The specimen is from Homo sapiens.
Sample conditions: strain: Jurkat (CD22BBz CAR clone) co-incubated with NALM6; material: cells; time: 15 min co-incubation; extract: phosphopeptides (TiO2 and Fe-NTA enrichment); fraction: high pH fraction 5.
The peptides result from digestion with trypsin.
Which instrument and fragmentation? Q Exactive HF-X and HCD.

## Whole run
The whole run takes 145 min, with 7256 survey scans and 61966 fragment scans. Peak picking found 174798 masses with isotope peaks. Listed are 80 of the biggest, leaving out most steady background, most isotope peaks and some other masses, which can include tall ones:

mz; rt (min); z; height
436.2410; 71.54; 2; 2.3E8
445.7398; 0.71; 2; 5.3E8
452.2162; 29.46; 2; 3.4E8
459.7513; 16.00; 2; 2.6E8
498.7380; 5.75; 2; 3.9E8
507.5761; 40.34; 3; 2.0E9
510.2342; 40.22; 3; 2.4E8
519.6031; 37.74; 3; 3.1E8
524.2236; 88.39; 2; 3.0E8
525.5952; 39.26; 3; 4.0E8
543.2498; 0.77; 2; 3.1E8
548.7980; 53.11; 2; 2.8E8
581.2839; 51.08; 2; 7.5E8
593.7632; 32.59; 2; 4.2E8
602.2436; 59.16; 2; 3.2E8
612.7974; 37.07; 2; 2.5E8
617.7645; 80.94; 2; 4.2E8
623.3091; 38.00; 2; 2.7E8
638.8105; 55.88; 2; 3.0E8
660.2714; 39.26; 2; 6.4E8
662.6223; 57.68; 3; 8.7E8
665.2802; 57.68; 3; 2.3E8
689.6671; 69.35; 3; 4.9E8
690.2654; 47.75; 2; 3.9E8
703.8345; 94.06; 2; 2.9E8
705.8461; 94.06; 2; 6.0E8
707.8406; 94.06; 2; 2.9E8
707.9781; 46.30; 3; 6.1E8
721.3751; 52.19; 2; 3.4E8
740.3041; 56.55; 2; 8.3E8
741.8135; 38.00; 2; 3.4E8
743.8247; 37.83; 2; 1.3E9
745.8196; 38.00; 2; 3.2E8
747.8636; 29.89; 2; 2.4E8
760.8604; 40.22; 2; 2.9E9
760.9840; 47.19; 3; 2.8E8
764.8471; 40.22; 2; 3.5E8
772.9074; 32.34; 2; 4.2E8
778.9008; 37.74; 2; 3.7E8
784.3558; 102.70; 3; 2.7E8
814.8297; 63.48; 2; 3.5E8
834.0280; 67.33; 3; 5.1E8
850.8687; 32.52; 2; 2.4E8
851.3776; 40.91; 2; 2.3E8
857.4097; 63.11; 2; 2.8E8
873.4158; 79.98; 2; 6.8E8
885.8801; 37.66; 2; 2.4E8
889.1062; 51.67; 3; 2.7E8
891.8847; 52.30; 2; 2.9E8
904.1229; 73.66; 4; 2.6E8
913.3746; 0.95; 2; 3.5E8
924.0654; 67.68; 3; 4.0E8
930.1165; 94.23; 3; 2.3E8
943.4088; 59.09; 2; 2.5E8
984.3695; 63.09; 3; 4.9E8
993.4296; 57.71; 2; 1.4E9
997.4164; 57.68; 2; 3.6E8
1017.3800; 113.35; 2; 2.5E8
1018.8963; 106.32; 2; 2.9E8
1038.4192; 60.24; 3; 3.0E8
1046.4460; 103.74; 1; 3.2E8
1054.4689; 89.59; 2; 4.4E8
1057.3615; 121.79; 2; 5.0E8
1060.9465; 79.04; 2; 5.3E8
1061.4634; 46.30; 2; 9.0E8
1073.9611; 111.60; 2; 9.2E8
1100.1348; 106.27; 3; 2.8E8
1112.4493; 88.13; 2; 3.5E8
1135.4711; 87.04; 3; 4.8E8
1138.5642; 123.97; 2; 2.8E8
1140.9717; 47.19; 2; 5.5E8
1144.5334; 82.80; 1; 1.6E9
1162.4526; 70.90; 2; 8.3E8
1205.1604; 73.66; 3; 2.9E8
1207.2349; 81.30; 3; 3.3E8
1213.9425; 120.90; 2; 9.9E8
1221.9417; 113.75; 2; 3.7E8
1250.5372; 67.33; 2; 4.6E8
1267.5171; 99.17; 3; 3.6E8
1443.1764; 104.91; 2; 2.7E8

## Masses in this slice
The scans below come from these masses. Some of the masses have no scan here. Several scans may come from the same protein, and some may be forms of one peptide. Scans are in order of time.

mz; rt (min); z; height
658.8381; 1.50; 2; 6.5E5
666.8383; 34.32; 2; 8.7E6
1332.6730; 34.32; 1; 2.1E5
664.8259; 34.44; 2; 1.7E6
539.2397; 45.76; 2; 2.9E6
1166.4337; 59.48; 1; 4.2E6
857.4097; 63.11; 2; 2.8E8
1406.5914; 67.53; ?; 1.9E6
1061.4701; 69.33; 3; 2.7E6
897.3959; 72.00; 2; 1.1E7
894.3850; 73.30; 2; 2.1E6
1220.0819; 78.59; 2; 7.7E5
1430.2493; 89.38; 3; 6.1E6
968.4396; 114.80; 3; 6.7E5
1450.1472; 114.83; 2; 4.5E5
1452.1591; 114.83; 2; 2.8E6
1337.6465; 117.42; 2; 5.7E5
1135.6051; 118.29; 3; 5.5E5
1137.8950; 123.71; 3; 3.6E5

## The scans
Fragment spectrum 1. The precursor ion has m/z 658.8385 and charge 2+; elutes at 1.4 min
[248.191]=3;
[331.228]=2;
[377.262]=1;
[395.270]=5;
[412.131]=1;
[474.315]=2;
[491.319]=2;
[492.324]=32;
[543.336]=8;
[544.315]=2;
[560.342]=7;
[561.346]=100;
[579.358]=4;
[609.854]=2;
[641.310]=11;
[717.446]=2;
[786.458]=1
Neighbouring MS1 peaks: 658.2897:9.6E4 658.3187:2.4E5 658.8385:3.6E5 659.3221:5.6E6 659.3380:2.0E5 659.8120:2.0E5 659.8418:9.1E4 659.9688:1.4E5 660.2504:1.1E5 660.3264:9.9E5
Assignment: GGDAK(+4)S(ph)PVLQEK(+4) (0.60)
Peak identities: 609.854 = parent-H3PO4^2+, 717.446 = y6, 786.458 = y7-H3PO4

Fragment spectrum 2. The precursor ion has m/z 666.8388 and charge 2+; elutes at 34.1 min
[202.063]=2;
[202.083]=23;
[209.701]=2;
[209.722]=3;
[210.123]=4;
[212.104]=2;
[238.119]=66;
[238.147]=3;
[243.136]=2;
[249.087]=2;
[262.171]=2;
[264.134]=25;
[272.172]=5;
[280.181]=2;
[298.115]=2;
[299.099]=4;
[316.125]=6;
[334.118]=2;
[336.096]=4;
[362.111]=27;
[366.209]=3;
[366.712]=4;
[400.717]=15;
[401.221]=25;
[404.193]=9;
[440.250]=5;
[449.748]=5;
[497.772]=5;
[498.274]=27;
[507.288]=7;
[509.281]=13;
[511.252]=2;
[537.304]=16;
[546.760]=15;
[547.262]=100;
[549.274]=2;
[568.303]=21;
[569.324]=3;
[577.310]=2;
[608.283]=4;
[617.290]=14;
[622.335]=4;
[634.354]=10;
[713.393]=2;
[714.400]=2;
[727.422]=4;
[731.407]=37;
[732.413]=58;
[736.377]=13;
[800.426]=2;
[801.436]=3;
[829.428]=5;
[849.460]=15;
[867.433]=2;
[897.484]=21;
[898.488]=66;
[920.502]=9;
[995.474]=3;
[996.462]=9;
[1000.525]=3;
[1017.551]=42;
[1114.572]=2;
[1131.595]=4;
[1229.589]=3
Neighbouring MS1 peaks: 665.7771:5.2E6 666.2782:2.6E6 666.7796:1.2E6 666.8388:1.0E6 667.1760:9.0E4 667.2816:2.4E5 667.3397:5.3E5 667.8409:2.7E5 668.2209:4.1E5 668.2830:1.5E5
Assignment: NSNPALNDNLEK(+4) (0.99)
Peak identities: 202.083 = b2, 262.171 = y2-H2O, 280.181 = y2, 298.115 = b3-H2O, 299.099 = b3-NH3, 316.125 = b3, 509.281 = y9^2+, 622.335 = y5, 736.377 = y6, 849.460 = y7, 920.502 = y8, 1000.525 = y9-NH3, 1017.551 = y9, 1114.572 = y10-NH3, 1131.595 = y10

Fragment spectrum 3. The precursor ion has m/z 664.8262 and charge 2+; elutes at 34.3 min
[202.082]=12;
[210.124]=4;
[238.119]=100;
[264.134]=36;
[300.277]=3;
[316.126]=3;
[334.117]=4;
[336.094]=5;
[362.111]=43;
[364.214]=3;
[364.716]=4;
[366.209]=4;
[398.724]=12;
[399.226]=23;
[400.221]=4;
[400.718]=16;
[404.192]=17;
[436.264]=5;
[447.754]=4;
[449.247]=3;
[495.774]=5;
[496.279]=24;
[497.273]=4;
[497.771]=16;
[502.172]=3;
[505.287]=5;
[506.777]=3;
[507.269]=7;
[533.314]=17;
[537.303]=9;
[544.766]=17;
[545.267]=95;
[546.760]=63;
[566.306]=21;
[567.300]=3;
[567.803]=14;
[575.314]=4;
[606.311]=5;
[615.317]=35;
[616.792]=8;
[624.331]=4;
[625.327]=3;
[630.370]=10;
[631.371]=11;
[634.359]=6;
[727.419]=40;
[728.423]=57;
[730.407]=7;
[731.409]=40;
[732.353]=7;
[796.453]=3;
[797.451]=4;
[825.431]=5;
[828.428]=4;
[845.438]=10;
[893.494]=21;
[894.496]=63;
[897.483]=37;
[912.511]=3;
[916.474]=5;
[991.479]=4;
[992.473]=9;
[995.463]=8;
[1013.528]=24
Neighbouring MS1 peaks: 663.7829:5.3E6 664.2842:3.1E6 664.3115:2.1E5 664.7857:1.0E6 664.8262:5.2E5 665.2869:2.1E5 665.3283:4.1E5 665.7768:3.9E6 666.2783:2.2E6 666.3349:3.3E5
Compared with scan 2, the neutral mass is about 4.03 Da lighter. The peaks in common include scan 2's b2 and b3. Moved by the same mass, divided by the ion's charge: scan 2's y6 to 732.353, y7 to 845.438, y8 to 916.474, y9 to 1013.528, y9^2+ to 507.269.
Assignment: NSNPALNDNLEK (0.90)
Peak identities: 202.082 = b2, 316.126 = b3, 507.269 = y9^2+, 732.353 = y6, 845.438 = y7, 916.474 = y8, 1013.528 = y9

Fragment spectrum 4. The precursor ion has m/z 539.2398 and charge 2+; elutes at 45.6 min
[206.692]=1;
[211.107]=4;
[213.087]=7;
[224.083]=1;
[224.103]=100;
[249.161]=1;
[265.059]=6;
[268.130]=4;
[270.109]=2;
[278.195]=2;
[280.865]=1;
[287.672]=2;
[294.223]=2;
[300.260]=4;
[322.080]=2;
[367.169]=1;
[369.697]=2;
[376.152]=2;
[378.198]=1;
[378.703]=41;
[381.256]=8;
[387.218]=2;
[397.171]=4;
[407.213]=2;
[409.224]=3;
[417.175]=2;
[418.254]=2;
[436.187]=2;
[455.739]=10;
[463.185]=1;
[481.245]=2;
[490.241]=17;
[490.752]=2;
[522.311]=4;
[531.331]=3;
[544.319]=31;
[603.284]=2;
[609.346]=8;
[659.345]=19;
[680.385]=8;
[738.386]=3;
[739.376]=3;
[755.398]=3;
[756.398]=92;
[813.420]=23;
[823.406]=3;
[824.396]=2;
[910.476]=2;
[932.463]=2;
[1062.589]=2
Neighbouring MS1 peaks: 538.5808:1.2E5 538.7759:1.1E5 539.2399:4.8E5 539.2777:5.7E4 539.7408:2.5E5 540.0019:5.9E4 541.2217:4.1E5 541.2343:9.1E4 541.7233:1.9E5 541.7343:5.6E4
Assignment: S(ph)PGPDYSLR(+6) (0.99)
Peak identities: 213.087 = int PD, 224.103 = b3-H3PO4, 265.059 = b2, 270.109 = int GPD, 294.223 = y2, 322.080 = b3, 369.697 = y6-H2O^2+, 376.152 = int PDY, 378.703 = y6^2+, 381.256 = y3, 407.213 = y7^2+, 436.187 = b5-H3PO4, 455.739 = y8^2+, 463.185 = int PDYS, 544.319 = y4, 659.345 = y5, 738.386 = y6-H2O, 739.376 = y6-NH3, 756.398 = y6, 813.420 = y7, 910.476 = y8

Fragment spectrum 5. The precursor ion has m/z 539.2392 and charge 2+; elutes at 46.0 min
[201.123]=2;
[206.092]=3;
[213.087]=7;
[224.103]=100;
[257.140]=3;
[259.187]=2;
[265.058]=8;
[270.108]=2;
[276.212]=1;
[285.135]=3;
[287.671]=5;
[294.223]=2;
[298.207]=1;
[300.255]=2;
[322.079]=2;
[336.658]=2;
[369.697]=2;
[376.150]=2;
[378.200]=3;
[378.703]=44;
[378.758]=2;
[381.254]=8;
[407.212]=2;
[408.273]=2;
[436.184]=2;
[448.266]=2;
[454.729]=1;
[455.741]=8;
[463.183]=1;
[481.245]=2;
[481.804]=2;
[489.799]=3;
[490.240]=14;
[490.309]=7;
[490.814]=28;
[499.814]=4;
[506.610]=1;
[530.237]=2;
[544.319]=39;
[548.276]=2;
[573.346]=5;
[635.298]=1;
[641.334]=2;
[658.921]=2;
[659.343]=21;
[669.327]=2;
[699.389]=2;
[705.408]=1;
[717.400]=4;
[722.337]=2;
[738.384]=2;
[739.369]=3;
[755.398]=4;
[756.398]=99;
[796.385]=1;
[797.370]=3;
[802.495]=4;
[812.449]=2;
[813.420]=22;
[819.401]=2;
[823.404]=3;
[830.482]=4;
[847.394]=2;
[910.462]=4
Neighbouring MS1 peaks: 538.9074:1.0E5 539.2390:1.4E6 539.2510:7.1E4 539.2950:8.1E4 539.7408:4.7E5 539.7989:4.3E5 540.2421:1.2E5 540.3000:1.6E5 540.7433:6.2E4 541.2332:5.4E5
Same precursor as scan 4 and at about the same time. Shared peaks include scan 4's y3, y4, y5, y6, y6^2+, y7, y7^2+ and y8^2+.
Assignment: S(ph)PGPDYSLR(+6) (0.99)
Peak identities: 201.123 = int SL, 213.087 = int PD, 224.103 = b3-H3PO4, 265.058 = b2, 270.108 = int GPD, 276.212 = y2-H2O, 294.223 = y2, 322.079 = b3, 369.697 = y6-H2O^2+, 376.150 = int PDY, 378.703 = y6^2+, 381.254 = y3, 407.212 = y7^2+, 436.184 = b5-H3PO4, 455.741 = y8^2+, 463.183 = int PDYS, 530.237 = parent-H2O^2+, 544.319 = y4, 641.334 = y5-H2O, 659.343 = y5, 738.384 = y6-H2O, 739.369 = y6-NH3, 756.398 = y6, 796.385 = y7-NH3, 813.420 = y7

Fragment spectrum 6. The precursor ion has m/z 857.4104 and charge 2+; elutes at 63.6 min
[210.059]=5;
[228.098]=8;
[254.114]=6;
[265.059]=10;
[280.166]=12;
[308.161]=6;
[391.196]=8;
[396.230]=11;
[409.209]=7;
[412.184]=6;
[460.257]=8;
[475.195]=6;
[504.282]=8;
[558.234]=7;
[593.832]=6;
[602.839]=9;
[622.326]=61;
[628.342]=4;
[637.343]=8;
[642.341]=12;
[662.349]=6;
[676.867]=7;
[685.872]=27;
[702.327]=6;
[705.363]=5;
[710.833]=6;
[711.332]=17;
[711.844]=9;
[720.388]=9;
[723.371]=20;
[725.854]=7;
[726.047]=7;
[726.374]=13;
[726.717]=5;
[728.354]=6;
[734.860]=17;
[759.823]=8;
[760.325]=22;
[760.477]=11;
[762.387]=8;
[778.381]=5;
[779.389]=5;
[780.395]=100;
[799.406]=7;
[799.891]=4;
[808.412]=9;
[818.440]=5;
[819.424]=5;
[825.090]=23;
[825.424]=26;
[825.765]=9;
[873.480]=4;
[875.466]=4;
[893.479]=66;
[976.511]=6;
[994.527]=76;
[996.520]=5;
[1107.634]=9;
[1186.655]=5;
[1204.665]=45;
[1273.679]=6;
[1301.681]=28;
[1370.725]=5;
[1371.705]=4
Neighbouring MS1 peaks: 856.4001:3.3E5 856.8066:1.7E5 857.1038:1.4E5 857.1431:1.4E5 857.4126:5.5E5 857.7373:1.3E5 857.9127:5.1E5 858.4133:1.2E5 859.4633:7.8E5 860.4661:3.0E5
Assignment: ASSPS(ph)PLTIGTPESQR(+6) (0.99)
Peak identities: 228.098 = b3-H2O, 265.059 = int PS(ph), 396.230 = y3, 412.184 = b5-H3PO4, 475.195 = int PS(ph)PL, 593.832 = y11-H2O^2+, 602.839 = y11^2+, 622.326 = y5, 637.343 = y12-H3PO4^2+, 685.872 = y13-H3PO4^2+, 705.363 = y6-H2O, 723.371 = y6, 725.854 = y13-H2O^2+, 734.860 = y13^2+, 762.387 = y7-H2O, 778.381 = y14^2+, 780.395 = y7, 875.466 = y8-H2O, 893.479 = y8, 976.511 = y9-H2O, 994.527 = y9, 1186.655 = y11-H2O, 1204.665 = y11, 1273.679 = y12-H3PO4

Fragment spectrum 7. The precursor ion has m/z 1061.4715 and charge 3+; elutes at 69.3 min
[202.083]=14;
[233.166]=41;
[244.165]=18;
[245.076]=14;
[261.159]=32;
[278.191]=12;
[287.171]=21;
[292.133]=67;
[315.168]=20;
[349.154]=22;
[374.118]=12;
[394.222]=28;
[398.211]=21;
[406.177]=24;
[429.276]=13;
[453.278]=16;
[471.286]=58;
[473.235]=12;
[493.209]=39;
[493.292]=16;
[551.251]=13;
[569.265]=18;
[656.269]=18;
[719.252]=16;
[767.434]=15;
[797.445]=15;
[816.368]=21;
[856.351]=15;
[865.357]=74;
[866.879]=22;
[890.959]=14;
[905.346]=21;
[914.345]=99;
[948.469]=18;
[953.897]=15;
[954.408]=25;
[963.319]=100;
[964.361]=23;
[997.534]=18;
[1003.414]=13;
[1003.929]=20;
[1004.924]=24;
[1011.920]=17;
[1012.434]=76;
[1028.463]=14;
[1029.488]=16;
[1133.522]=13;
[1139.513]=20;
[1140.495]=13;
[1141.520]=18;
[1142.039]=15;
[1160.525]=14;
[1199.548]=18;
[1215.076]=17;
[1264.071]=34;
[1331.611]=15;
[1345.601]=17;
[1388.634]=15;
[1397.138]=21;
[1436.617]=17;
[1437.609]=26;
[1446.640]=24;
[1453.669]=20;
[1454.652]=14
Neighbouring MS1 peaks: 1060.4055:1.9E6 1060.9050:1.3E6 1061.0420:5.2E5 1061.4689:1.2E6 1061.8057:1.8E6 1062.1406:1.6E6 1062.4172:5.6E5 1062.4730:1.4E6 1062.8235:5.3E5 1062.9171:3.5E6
Assignment: K(+4)S(ph)PATPQAK(+4)PDGVTATAADEEEDEYSGGLC(cam) (0.80) / K(+4)SPAT(ph)PQAK(+4)PDGVTATAADEEEDEYSGGLC(cam) (0.05)
Localization is not certain.
Peak identities, taking the likeliest candidate: 202.083 = int SGG, 292.133 = y2, 315.168 = int ATAA, 349.154 = y3, 374.118 = int DEE, 406.177 = y4, 429.276 = int PQAK(+4), 471.286 = b5-H3PO4, 493.209 = y5, 551.251 = b5-H2O, 569.265 = b5, 656.269 = y6, 767.434 = b8-H3PO4, 890.959 = b18^2+, 948.469 = b19^2+, 997.534 = b9, 1133.522 = b22-NH3^2+, 1142.039 = b22^2+, 1199.548 = b23^2+, 1215.076 = b24-H3PO4^2+, 1264.071 = b24^2+, 1345.601 = b25^2+

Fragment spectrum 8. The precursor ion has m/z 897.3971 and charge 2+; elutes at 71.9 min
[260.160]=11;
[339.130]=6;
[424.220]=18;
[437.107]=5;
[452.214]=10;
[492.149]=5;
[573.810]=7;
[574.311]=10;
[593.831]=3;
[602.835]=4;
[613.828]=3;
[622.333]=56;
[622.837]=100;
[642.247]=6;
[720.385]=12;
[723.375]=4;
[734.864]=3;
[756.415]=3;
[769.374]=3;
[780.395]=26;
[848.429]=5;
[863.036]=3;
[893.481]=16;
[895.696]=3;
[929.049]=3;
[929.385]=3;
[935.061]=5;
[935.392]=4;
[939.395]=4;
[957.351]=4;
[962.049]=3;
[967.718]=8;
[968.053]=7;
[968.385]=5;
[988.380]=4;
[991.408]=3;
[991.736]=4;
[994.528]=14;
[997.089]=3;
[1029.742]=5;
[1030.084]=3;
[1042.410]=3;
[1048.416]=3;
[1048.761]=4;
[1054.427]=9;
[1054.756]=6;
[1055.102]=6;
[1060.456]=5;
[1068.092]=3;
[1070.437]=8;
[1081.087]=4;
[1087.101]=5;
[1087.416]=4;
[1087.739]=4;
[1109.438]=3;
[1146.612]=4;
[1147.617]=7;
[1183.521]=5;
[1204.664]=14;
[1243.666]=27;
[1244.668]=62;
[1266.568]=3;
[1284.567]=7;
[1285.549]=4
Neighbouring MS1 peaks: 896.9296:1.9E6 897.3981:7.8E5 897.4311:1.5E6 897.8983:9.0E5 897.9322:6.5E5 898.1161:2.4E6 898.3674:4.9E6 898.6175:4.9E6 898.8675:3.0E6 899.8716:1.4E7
Compared with scan 6, this peptide measures about 79.97 Da heavier. The peaks in common include scan 6's y5, y6, y7, y8, y9, y11, y11^2+ and y13^2+.
Assignment: ASS(ph)PS(ph)PLTIGTPESQR(+6) (0.85) / AS(ph)SPS(ph)PLTIGTPESQR(+6) (0.05)
Localization is not certain.
Peak identities, taking the likeliest candidate: 492.149 = b5-H3PO4, 593.831 = y11-H2O^2+, 602.835 = y11^2+, 622.333 = y5, 723.375 = y6, 734.864 = y13^2+, 769.374 = y14-H3PO4^2+, 780.395 = y7, 893.481 = y8, 994.528 = y9, 1204.664 = y11

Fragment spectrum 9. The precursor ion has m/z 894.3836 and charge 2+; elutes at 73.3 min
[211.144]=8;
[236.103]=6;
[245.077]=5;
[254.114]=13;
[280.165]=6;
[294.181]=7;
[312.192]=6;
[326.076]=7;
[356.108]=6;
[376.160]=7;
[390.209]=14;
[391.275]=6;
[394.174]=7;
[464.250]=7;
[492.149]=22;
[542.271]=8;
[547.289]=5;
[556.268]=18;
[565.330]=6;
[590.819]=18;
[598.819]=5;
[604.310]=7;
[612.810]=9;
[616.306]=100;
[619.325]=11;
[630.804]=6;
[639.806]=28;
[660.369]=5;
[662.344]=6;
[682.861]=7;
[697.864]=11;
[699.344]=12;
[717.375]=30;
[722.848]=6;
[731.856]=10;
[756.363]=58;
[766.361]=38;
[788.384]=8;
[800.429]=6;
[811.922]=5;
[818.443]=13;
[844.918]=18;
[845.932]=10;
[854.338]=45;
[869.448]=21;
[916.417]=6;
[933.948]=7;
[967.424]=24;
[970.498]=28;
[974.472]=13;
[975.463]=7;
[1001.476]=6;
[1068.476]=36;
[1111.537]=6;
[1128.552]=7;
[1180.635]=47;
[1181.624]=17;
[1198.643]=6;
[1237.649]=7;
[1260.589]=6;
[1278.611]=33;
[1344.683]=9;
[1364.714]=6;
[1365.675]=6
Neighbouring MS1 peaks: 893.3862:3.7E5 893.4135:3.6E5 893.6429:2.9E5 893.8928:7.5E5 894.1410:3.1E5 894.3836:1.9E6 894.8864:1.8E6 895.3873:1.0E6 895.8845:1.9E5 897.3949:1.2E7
Against scan 6, the neutral mass is about 73.95 Da heavier. Shifted by that mass, divided by the ion's charge: that scan's y7 to 854.338, y8 to 967.424, y9 to 1068.476, y11 to 1278.611, y11^2+ to 639.806.
Assignment: ASS(ph)PSPLTIGT(ph)PESQR (0.95)
Peak identities: 211.144 = int PL, 294.181 = int PLT-H2O, 312.192 = int PLT, 326.076 = b3, 390.209 = y3, 492.149 = b5-H2O, 590.819 = y11-H3PO4^2+, 616.306 = y5, 630.804 = y11-H2O^2+, 639.806 = y11^2+, 682.861 = y13-H3PO4^2+, 699.344 = y6-H3PO4, 722.848 = y13-H2O^2+, 731.856 = y13^2+, 756.363 = y7-H3PO4, 766.361 = y14-H3PO4^2+, 854.338 = y7, 869.448 = y8-H3PO4, 916.417 = b9-H2O, 967.424 = y8, 970.498 = y9-H3PO4, 1068.476 = y9, 1180.635 = y11-H3PO4, 1260.589 = y11-H2O, 1278.611 = y11, 1364.714 = y13-H3PO4

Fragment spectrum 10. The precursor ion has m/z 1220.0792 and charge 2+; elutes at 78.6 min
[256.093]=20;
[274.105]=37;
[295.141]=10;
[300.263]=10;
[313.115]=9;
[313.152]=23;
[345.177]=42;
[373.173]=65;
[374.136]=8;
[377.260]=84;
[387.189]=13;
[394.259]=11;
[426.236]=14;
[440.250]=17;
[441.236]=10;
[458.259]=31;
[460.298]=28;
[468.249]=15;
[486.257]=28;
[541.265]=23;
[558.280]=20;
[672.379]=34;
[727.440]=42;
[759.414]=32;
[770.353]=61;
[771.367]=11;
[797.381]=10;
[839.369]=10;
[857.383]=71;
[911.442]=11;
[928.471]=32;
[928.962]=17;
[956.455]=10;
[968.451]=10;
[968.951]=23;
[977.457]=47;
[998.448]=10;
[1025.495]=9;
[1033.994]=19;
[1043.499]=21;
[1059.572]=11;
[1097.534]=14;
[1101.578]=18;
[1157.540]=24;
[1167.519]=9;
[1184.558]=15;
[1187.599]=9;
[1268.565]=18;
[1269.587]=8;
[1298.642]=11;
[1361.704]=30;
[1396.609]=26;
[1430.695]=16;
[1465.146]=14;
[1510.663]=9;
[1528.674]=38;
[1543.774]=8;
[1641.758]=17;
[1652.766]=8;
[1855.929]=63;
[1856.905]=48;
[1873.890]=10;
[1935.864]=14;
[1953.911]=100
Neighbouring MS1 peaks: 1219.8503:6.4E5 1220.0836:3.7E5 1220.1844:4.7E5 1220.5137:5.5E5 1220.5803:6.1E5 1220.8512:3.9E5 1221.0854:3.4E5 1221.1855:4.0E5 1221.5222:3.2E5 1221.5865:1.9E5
Assignment: GTDVLPSQIDQQNSVSPDT(ph)PVR(+6) (0.99)
Peak identities: 256.093 = b3-H2O, 274.105 = b3, 295.141 = int PSQ-H2O, 313.152 = int PSQ, 345.177 = a4, 373.173 = b4, 377.260 = y3, 426.236 = int LPSQ, 458.259 = a5, 460.298 = y4-H3PO4, 468.249 = b5-H2O, 486.257 = b5, 541.265 = int PSQID, 558.280 = y4, 672.379 = y6-H3PO4, 759.414 = y7-H3PO4, 770.353 = y6, 839.369 = y7-H2O, 857.383 = y7, 928.471 = y17-H3PO4^2+, 956.455 = y8, 968.451 = y17-H2O^2+, 968.951 = y17-NH3^2+, 977.457 = y17^2+, 1025.495 = y9-H2O, 1033.994 = y18^2+, 1043.499 = y9, 1059.572 = y10-H3PO4, 1157.540 = y10, 1187.599 = y11-H3PO4, 1268.565 = y11-NH3, 1396.609 = y12-NH3, 1430.695 = y13-H3PO4, 1510.663 = y13-H2O, 1528.674 = y13, 1543.774 = y14-H3PO4, 1641.758 = y14, 1652.766 = b16-NH3, 1855.929 = y17-H3PO4, 1935.864 = y17-H2O, 1953.911 = y17

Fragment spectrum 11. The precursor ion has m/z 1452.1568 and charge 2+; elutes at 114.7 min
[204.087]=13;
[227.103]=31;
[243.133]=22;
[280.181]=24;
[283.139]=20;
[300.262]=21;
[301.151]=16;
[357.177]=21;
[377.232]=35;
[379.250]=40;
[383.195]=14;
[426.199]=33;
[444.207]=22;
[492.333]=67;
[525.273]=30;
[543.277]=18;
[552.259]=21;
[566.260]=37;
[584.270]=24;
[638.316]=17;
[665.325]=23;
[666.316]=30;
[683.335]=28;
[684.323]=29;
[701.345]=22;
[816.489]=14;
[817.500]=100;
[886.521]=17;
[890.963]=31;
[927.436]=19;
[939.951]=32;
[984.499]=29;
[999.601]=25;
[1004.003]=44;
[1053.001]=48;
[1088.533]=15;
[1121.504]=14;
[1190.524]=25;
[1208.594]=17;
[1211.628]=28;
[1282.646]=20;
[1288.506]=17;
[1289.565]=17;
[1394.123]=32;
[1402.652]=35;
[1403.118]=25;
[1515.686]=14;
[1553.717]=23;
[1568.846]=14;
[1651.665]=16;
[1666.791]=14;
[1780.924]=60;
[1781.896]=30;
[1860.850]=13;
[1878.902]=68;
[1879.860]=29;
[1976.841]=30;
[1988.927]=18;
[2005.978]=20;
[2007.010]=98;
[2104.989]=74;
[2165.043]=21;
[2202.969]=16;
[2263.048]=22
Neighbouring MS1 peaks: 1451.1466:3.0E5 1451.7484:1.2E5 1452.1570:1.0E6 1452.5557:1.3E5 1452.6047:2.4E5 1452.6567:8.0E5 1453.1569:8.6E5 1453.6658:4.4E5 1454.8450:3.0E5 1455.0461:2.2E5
Assignment: LENSVSAPEPDIS(ph)EEELS(ph)PEVIVEK(+4) (0.99)
Peak identities: 227.103 = int PE, 243.133 = b2, 280.181 = y2, 283.139 = int NSV-H2O, 301.151 = int NSV, 357.177 = b3, 379.250 = y3, 426.199 = b4-H2O, 444.207 = b4, 492.333 = y4, 525.273 = b5-H2O, 543.277 = b5, 683.335 = b7-H2O, 684.323 = b7-NH3, 701.345 = b7, 817.500 = y7, 886.521 = y8-H3PO4, 927.436 = b9, 939.951 = y16-H3PO4^2+, 984.499 = y8, 999.601 = y9-H3PO4, 1053.001 = y18-H3PO4^2+, 1088.533 = y19-H3PO4^2+, 1121.504 = b11-H2O, 1208.594 = y10-H2O, 1553.717 = y13-H3PO4, 1666.791 = y14-H3PO4, 1878.902 = y16-H3PO4, 1976.841 = y16, 2104.989 = y18-H3PO4, 2202.969 = y18, 2263.048 = y20-H3PO4

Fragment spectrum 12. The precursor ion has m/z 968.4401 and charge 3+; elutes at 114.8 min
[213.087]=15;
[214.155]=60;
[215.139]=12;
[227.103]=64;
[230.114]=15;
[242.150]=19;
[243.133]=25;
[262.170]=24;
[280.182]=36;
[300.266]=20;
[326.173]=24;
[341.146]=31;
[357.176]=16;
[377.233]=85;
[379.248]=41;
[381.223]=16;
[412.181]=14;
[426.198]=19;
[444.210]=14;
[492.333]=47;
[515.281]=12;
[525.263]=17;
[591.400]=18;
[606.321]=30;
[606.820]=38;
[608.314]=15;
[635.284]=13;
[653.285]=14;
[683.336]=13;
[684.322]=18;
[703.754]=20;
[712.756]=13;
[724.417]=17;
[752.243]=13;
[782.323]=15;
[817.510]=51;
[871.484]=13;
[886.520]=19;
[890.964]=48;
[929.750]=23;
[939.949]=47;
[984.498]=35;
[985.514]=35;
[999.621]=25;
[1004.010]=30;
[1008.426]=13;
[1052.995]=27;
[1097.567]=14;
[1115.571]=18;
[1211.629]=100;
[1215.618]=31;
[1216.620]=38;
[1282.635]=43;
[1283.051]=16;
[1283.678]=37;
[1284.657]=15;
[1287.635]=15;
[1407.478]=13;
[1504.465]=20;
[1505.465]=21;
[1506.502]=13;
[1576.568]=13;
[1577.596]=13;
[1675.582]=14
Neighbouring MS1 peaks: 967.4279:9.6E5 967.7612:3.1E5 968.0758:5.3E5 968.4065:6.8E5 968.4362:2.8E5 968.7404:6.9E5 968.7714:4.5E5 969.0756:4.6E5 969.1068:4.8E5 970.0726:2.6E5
Same neutral mass as scan 11, in a different charge state and at about the same time. The peaks in common include scan 11's b2, b3, b4, y2, y3, y4 and y8.
Assignment: LENSVSAPEPDIS(ph)EEELS(ph)PEVIVEK(+4) (0.99)
Peak identities: 215.139 = a2, 243.133 = b2, 262.170 = y2-H2O, 280.182 = y2, 326.173 = int PDI, 357.176 = b3, 379.248 = y3, 426.198 = b4-H2O, 444.210 = b4, 492.333 = y4, 525.263 = b5-H2O, 591.400 = y5, 683.336 = b7-H2O, 684.322 = b7-NH3, 886.520 = y8-H3PO4, 939.949 = y16-H3PO4^2+, 984.498 = y8, 1052.995 = y18-H3PO4^2+, 1097.567 = y9

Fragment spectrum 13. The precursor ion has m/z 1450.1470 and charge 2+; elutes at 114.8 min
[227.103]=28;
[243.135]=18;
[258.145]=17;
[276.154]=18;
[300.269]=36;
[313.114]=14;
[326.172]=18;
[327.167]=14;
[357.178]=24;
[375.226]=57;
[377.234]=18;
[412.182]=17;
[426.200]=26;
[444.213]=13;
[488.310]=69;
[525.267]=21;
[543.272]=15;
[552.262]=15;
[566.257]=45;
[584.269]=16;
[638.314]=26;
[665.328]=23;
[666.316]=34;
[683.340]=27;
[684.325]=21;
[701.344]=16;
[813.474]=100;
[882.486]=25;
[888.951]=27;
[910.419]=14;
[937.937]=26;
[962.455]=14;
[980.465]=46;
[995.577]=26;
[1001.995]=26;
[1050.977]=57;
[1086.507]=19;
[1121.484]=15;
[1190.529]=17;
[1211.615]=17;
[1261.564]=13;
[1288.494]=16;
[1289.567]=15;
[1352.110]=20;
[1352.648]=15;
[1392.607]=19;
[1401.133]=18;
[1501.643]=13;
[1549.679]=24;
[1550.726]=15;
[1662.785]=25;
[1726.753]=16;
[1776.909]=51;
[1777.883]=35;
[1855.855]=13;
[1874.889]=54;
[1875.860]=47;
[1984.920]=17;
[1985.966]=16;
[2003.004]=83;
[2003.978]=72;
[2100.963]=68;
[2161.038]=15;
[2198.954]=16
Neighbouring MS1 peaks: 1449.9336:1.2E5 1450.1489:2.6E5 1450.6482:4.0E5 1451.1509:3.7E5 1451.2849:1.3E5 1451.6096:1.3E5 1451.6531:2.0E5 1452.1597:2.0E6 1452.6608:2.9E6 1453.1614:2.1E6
Relative to scan 12, the neutral mass is about 4.02 Da lighter. The peaks in common include that scan's b2, b3 and b4. Shifted by that mass: that scan's y2 to 276.154, y3 to 375.226, y4 to 488.310, y8 to 980.465.
Assignment: LENSVSAPEPDIS(ph)EEELS(ph)PEVIVEK (0.99)
Peak identities: 227.103 = int PE, 243.135 = b2, 258.145 = y2-H2O, 276.154 = y2, 326.172 = int PDI, 357.178 = b3, 375.226 = y3, 426.200 = b4-H2O, 444.213 = b4, 488.310 = y4, 525.267 = b5-H2O, 543.272 = b5, 683.340 = b7-H2O, 684.325 = b7-NH3, 701.344 = b7, 813.474 = y7, 882.486 = y8-H3PO4, 910.419 = b9-NH3, 937.937 = y16-H3PO4^2+, 962.455 = y8-H2O, 980.465 = y8, 995.577 = y9-H3PO4, 1050.977 = y18-H3PO4^2+, 1086.507 = y19-H3PO4^2+, 1401.133 = parent-H3PO4^2+, 1549.679 = y13-H3PO4, 1662.785 = y14-H3PO4, 1874.889 = y16-H3PO4, 2100.963 = y18-H3PO4, 2198.954 = y18

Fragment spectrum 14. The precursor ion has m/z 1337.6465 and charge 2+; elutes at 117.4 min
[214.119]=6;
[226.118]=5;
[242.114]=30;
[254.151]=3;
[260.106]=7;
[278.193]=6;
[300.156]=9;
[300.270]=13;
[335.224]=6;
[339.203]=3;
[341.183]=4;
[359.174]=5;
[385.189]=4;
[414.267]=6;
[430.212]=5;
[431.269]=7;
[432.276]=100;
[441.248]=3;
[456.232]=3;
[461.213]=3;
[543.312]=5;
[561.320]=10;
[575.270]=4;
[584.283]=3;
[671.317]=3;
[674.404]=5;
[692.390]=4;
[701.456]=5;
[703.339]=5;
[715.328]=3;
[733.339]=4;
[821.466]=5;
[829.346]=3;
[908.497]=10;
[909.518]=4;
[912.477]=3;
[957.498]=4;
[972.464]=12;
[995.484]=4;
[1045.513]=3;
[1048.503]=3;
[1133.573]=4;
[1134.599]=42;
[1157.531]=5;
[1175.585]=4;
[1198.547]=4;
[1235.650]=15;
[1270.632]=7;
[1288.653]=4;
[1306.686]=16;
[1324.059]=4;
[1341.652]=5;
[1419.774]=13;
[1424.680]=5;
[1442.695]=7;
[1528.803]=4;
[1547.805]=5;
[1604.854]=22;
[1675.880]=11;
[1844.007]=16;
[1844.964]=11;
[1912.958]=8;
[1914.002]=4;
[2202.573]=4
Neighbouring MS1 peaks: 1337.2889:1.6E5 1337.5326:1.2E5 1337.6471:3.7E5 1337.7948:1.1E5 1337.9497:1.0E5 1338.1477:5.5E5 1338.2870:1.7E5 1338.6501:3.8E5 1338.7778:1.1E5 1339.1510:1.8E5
Assignment: GAMVASFS(ph)PAAGQLATPESFIEPPSK(+4) (0.90) / GAMVAS(ph)FSPAAGQLATPESFIEPPSK(+4) (0.05)
Localization is not certain.
Peak identities, taking the likeliest candidate: 260.106 = b3, 335.224 = y3, 359.174 = b4, 414.267 = y4-H2O, 430.212 = b5, 432.276 = y4, 543.312 = y5-H2O, 561.320 = y5, 674.404 = y6, 733.339 = b8-H3PO4, 821.466 = y7, 908.497 = y8, 972.464 = b11-H3PO4, 1134.599 = y10, 1157.531 = b13-H3PO4, 1235.650 = y11, 1270.632 = b14-H3PO4, 1288.653 = parent-H3PO4^2+, 1306.686 = y12, 1341.652 = b15-H3PO4, 1419.774 = y13, 1442.695 = b16-H3PO4, 1604.854 = y15, 1675.880 = y16

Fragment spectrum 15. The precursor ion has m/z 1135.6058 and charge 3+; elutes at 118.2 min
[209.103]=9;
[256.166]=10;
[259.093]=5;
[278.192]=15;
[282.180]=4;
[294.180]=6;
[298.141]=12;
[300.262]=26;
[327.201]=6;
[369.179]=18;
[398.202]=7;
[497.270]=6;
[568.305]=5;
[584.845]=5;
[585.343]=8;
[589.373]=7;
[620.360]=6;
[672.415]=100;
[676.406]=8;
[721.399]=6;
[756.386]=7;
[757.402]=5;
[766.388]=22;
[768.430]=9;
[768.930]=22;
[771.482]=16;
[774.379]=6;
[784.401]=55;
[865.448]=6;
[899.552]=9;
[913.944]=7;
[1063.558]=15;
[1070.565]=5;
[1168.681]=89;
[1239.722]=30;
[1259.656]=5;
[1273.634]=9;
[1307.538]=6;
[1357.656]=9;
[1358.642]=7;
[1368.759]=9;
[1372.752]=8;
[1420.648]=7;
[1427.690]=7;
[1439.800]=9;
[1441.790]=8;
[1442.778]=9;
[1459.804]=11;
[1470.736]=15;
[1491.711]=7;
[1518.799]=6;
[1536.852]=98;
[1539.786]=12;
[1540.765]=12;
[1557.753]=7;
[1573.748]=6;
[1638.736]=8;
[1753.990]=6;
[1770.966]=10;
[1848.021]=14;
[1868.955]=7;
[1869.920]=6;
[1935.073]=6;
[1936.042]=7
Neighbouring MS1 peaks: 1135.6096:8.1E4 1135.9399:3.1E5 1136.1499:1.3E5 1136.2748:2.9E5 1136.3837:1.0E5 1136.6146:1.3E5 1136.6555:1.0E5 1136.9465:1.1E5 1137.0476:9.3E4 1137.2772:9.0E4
Assignment: HAPTYTIPLS(ph)PVLSPTLPAEAPTAQVPPSLPR(+6) (0.90)
Peak identities: 209.103 = b2, 278.192 = y2, 282.180 = int LPA, 294.180 = int VPP, 298.141 = int PAE, 369.179 = int PAEA, 398.202 = int PTAQ, 497.270 = int PTAQV, 584.845 = y11^2+, 620.360 = y12^2+, 672.415 = y6, 766.388 = b7-H2O, 768.930 = y15^2+, 771.482 = y7, 784.401 = b7, 899.552 = y8, 1063.558 = b10-H3PO4, 1168.681 = y11, 1239.722 = y12, 1357.656 = b12, 1368.759 = y13, 1372.752 = b13-H3PO4, 1439.800 = y14, 1459.804 = b14-H3PO4, 1470.736 = b13, 1536.852 = y15, 1770.966 = b17-H3PO4, 1848.021 = y18, 1868.955 = b17, 1935.073 = y19

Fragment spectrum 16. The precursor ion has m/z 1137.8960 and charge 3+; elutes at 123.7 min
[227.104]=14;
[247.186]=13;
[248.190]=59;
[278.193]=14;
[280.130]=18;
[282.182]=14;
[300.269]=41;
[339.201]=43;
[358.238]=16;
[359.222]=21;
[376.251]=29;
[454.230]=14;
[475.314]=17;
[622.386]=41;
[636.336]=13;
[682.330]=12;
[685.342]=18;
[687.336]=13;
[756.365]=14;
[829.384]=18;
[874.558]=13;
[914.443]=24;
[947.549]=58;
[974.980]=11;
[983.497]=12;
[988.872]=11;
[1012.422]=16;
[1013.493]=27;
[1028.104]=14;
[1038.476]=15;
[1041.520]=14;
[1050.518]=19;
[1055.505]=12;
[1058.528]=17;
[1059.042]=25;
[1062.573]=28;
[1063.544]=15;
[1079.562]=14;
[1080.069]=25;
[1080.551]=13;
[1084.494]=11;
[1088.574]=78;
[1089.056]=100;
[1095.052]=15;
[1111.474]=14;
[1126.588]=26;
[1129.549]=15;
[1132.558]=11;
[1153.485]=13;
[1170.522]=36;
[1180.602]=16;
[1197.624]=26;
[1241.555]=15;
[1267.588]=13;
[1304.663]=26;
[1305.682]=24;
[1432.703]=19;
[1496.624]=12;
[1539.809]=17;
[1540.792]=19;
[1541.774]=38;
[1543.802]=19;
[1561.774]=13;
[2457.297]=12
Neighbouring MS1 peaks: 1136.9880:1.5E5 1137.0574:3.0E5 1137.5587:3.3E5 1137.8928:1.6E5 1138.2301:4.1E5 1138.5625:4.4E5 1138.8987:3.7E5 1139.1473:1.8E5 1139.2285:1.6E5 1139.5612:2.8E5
Assignment: VAASAS(ph)LSNMVLAPLQSMQQNQDPEVFVQPK(+4) (0.35) / VAAS(ph)ASLSNMVLAPLQSMQQNQDPEVFVQPK(+4) (0.35) / VAASASLS(ph)NMVLAPLQSMQQNQDPEVFVQPK(+4) (0.15)
Localization is not certain.
Peak identities, taking the likeliest candidate: 248.190 = y2, 282.182 = int LAP, 339.201 = int PLQ, 358.238 = y3-H2O, 359.222 = y3-NH3, 376.251 = y3, 475.314 = y4, 622.386 = y5, 914.443 = b10-H3PO4, 947.549 = y8, 1012.422 = b10, 1013.493 = b11-H3PO4, 1050.518 = y18-NH3^2+, 1059.042 = y18^2+, 1062.573 = y9, 1111.474 = b11, 1126.588 = b12-H3PO4, 1197.624 = b13-H3PO4, 1304.663 = y11

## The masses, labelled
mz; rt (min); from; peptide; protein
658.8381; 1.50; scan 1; GGDAK(+4)S(ph)PVLQEK(+4) (uncertain); ZNF316, if the peptide is right
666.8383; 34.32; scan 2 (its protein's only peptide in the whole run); NSNPALNDNLEK(+4); CLIC1 (rests on one peptide)
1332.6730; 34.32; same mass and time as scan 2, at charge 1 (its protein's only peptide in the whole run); NSNPALNDNLEK(+4); CLIC1 (rests on one peptide)
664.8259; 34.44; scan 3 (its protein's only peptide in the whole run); NSNPALNDNLEK; CLIC1 (rests on one peptide)
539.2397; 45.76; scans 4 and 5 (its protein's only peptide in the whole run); S(ph)PGPDYSLR(+6); GFI1 (rests on one peptide)
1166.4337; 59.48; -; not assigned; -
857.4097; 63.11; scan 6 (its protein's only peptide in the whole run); ASSPS(ph)PLTIGTPESQR(+6); DCP1A (rests on one peptide)
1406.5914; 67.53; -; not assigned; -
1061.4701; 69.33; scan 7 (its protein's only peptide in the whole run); K(+4)S(ph)PATPQAK(+4)PDGVTATAADEEEDEYSGGLC(cam) (site uncertain); NAPG (rests on one peptide)
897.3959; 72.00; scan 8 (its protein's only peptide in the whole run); ASS(ph)PS(ph)PLTIGTPESQR(+6) (site uncertain); DCP1A (rests on one peptide)
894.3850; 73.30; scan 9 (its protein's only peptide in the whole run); ASS(ph)PSPLTIGT(ph)PESQR; DCP1A (rests on one peptide)
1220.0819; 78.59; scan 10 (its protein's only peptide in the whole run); GTDVLPSQIDQQNSVSPDT(ph)PVR(+6); LRIF1 (rests on one peptide)
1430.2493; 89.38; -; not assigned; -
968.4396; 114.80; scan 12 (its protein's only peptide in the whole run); LENSVSAPEPDIS(ph)EEELS(ph)PEVIVEK(+4); ZNF184 (rests on one peptide)
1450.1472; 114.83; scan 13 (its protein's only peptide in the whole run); LENSVSAPEPDIS(ph)EEELS(ph)PEVIVEK; ZNF184 (rests on one peptide)
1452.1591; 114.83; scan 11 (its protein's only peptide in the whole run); LENSVSAPEPDIS(ph)EEELS(ph)PEVIVEK(+4); ZNF184 (rests on one peptide)
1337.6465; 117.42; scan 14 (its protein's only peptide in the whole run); GAMVASFS(ph)PAAGQLATPESFIEPPSK(+4) (site uncertain); DCP1A (rests on one peptide)
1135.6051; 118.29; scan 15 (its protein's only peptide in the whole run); HAPTYTIPLS(ph)PVLSPTLPAEAPTAQVPPSLPR(+6); DCP1A (rests on one peptide)
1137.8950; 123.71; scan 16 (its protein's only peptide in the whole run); VAASAS(ph)LSNMVLAPLQSMQQNQDPEVFVQPK(+4) (site uncertain); DCP1A (rests on one peptide)

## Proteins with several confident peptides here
- Scans 6, 8, 9, 14, 15 and 16: 4 peptides of mRNA-decapping enzyme 1A (DCP1A, Q9NPI6). These scans cover residues 306-337, 415-440, 446-476 and 521-536 of its 582 residues.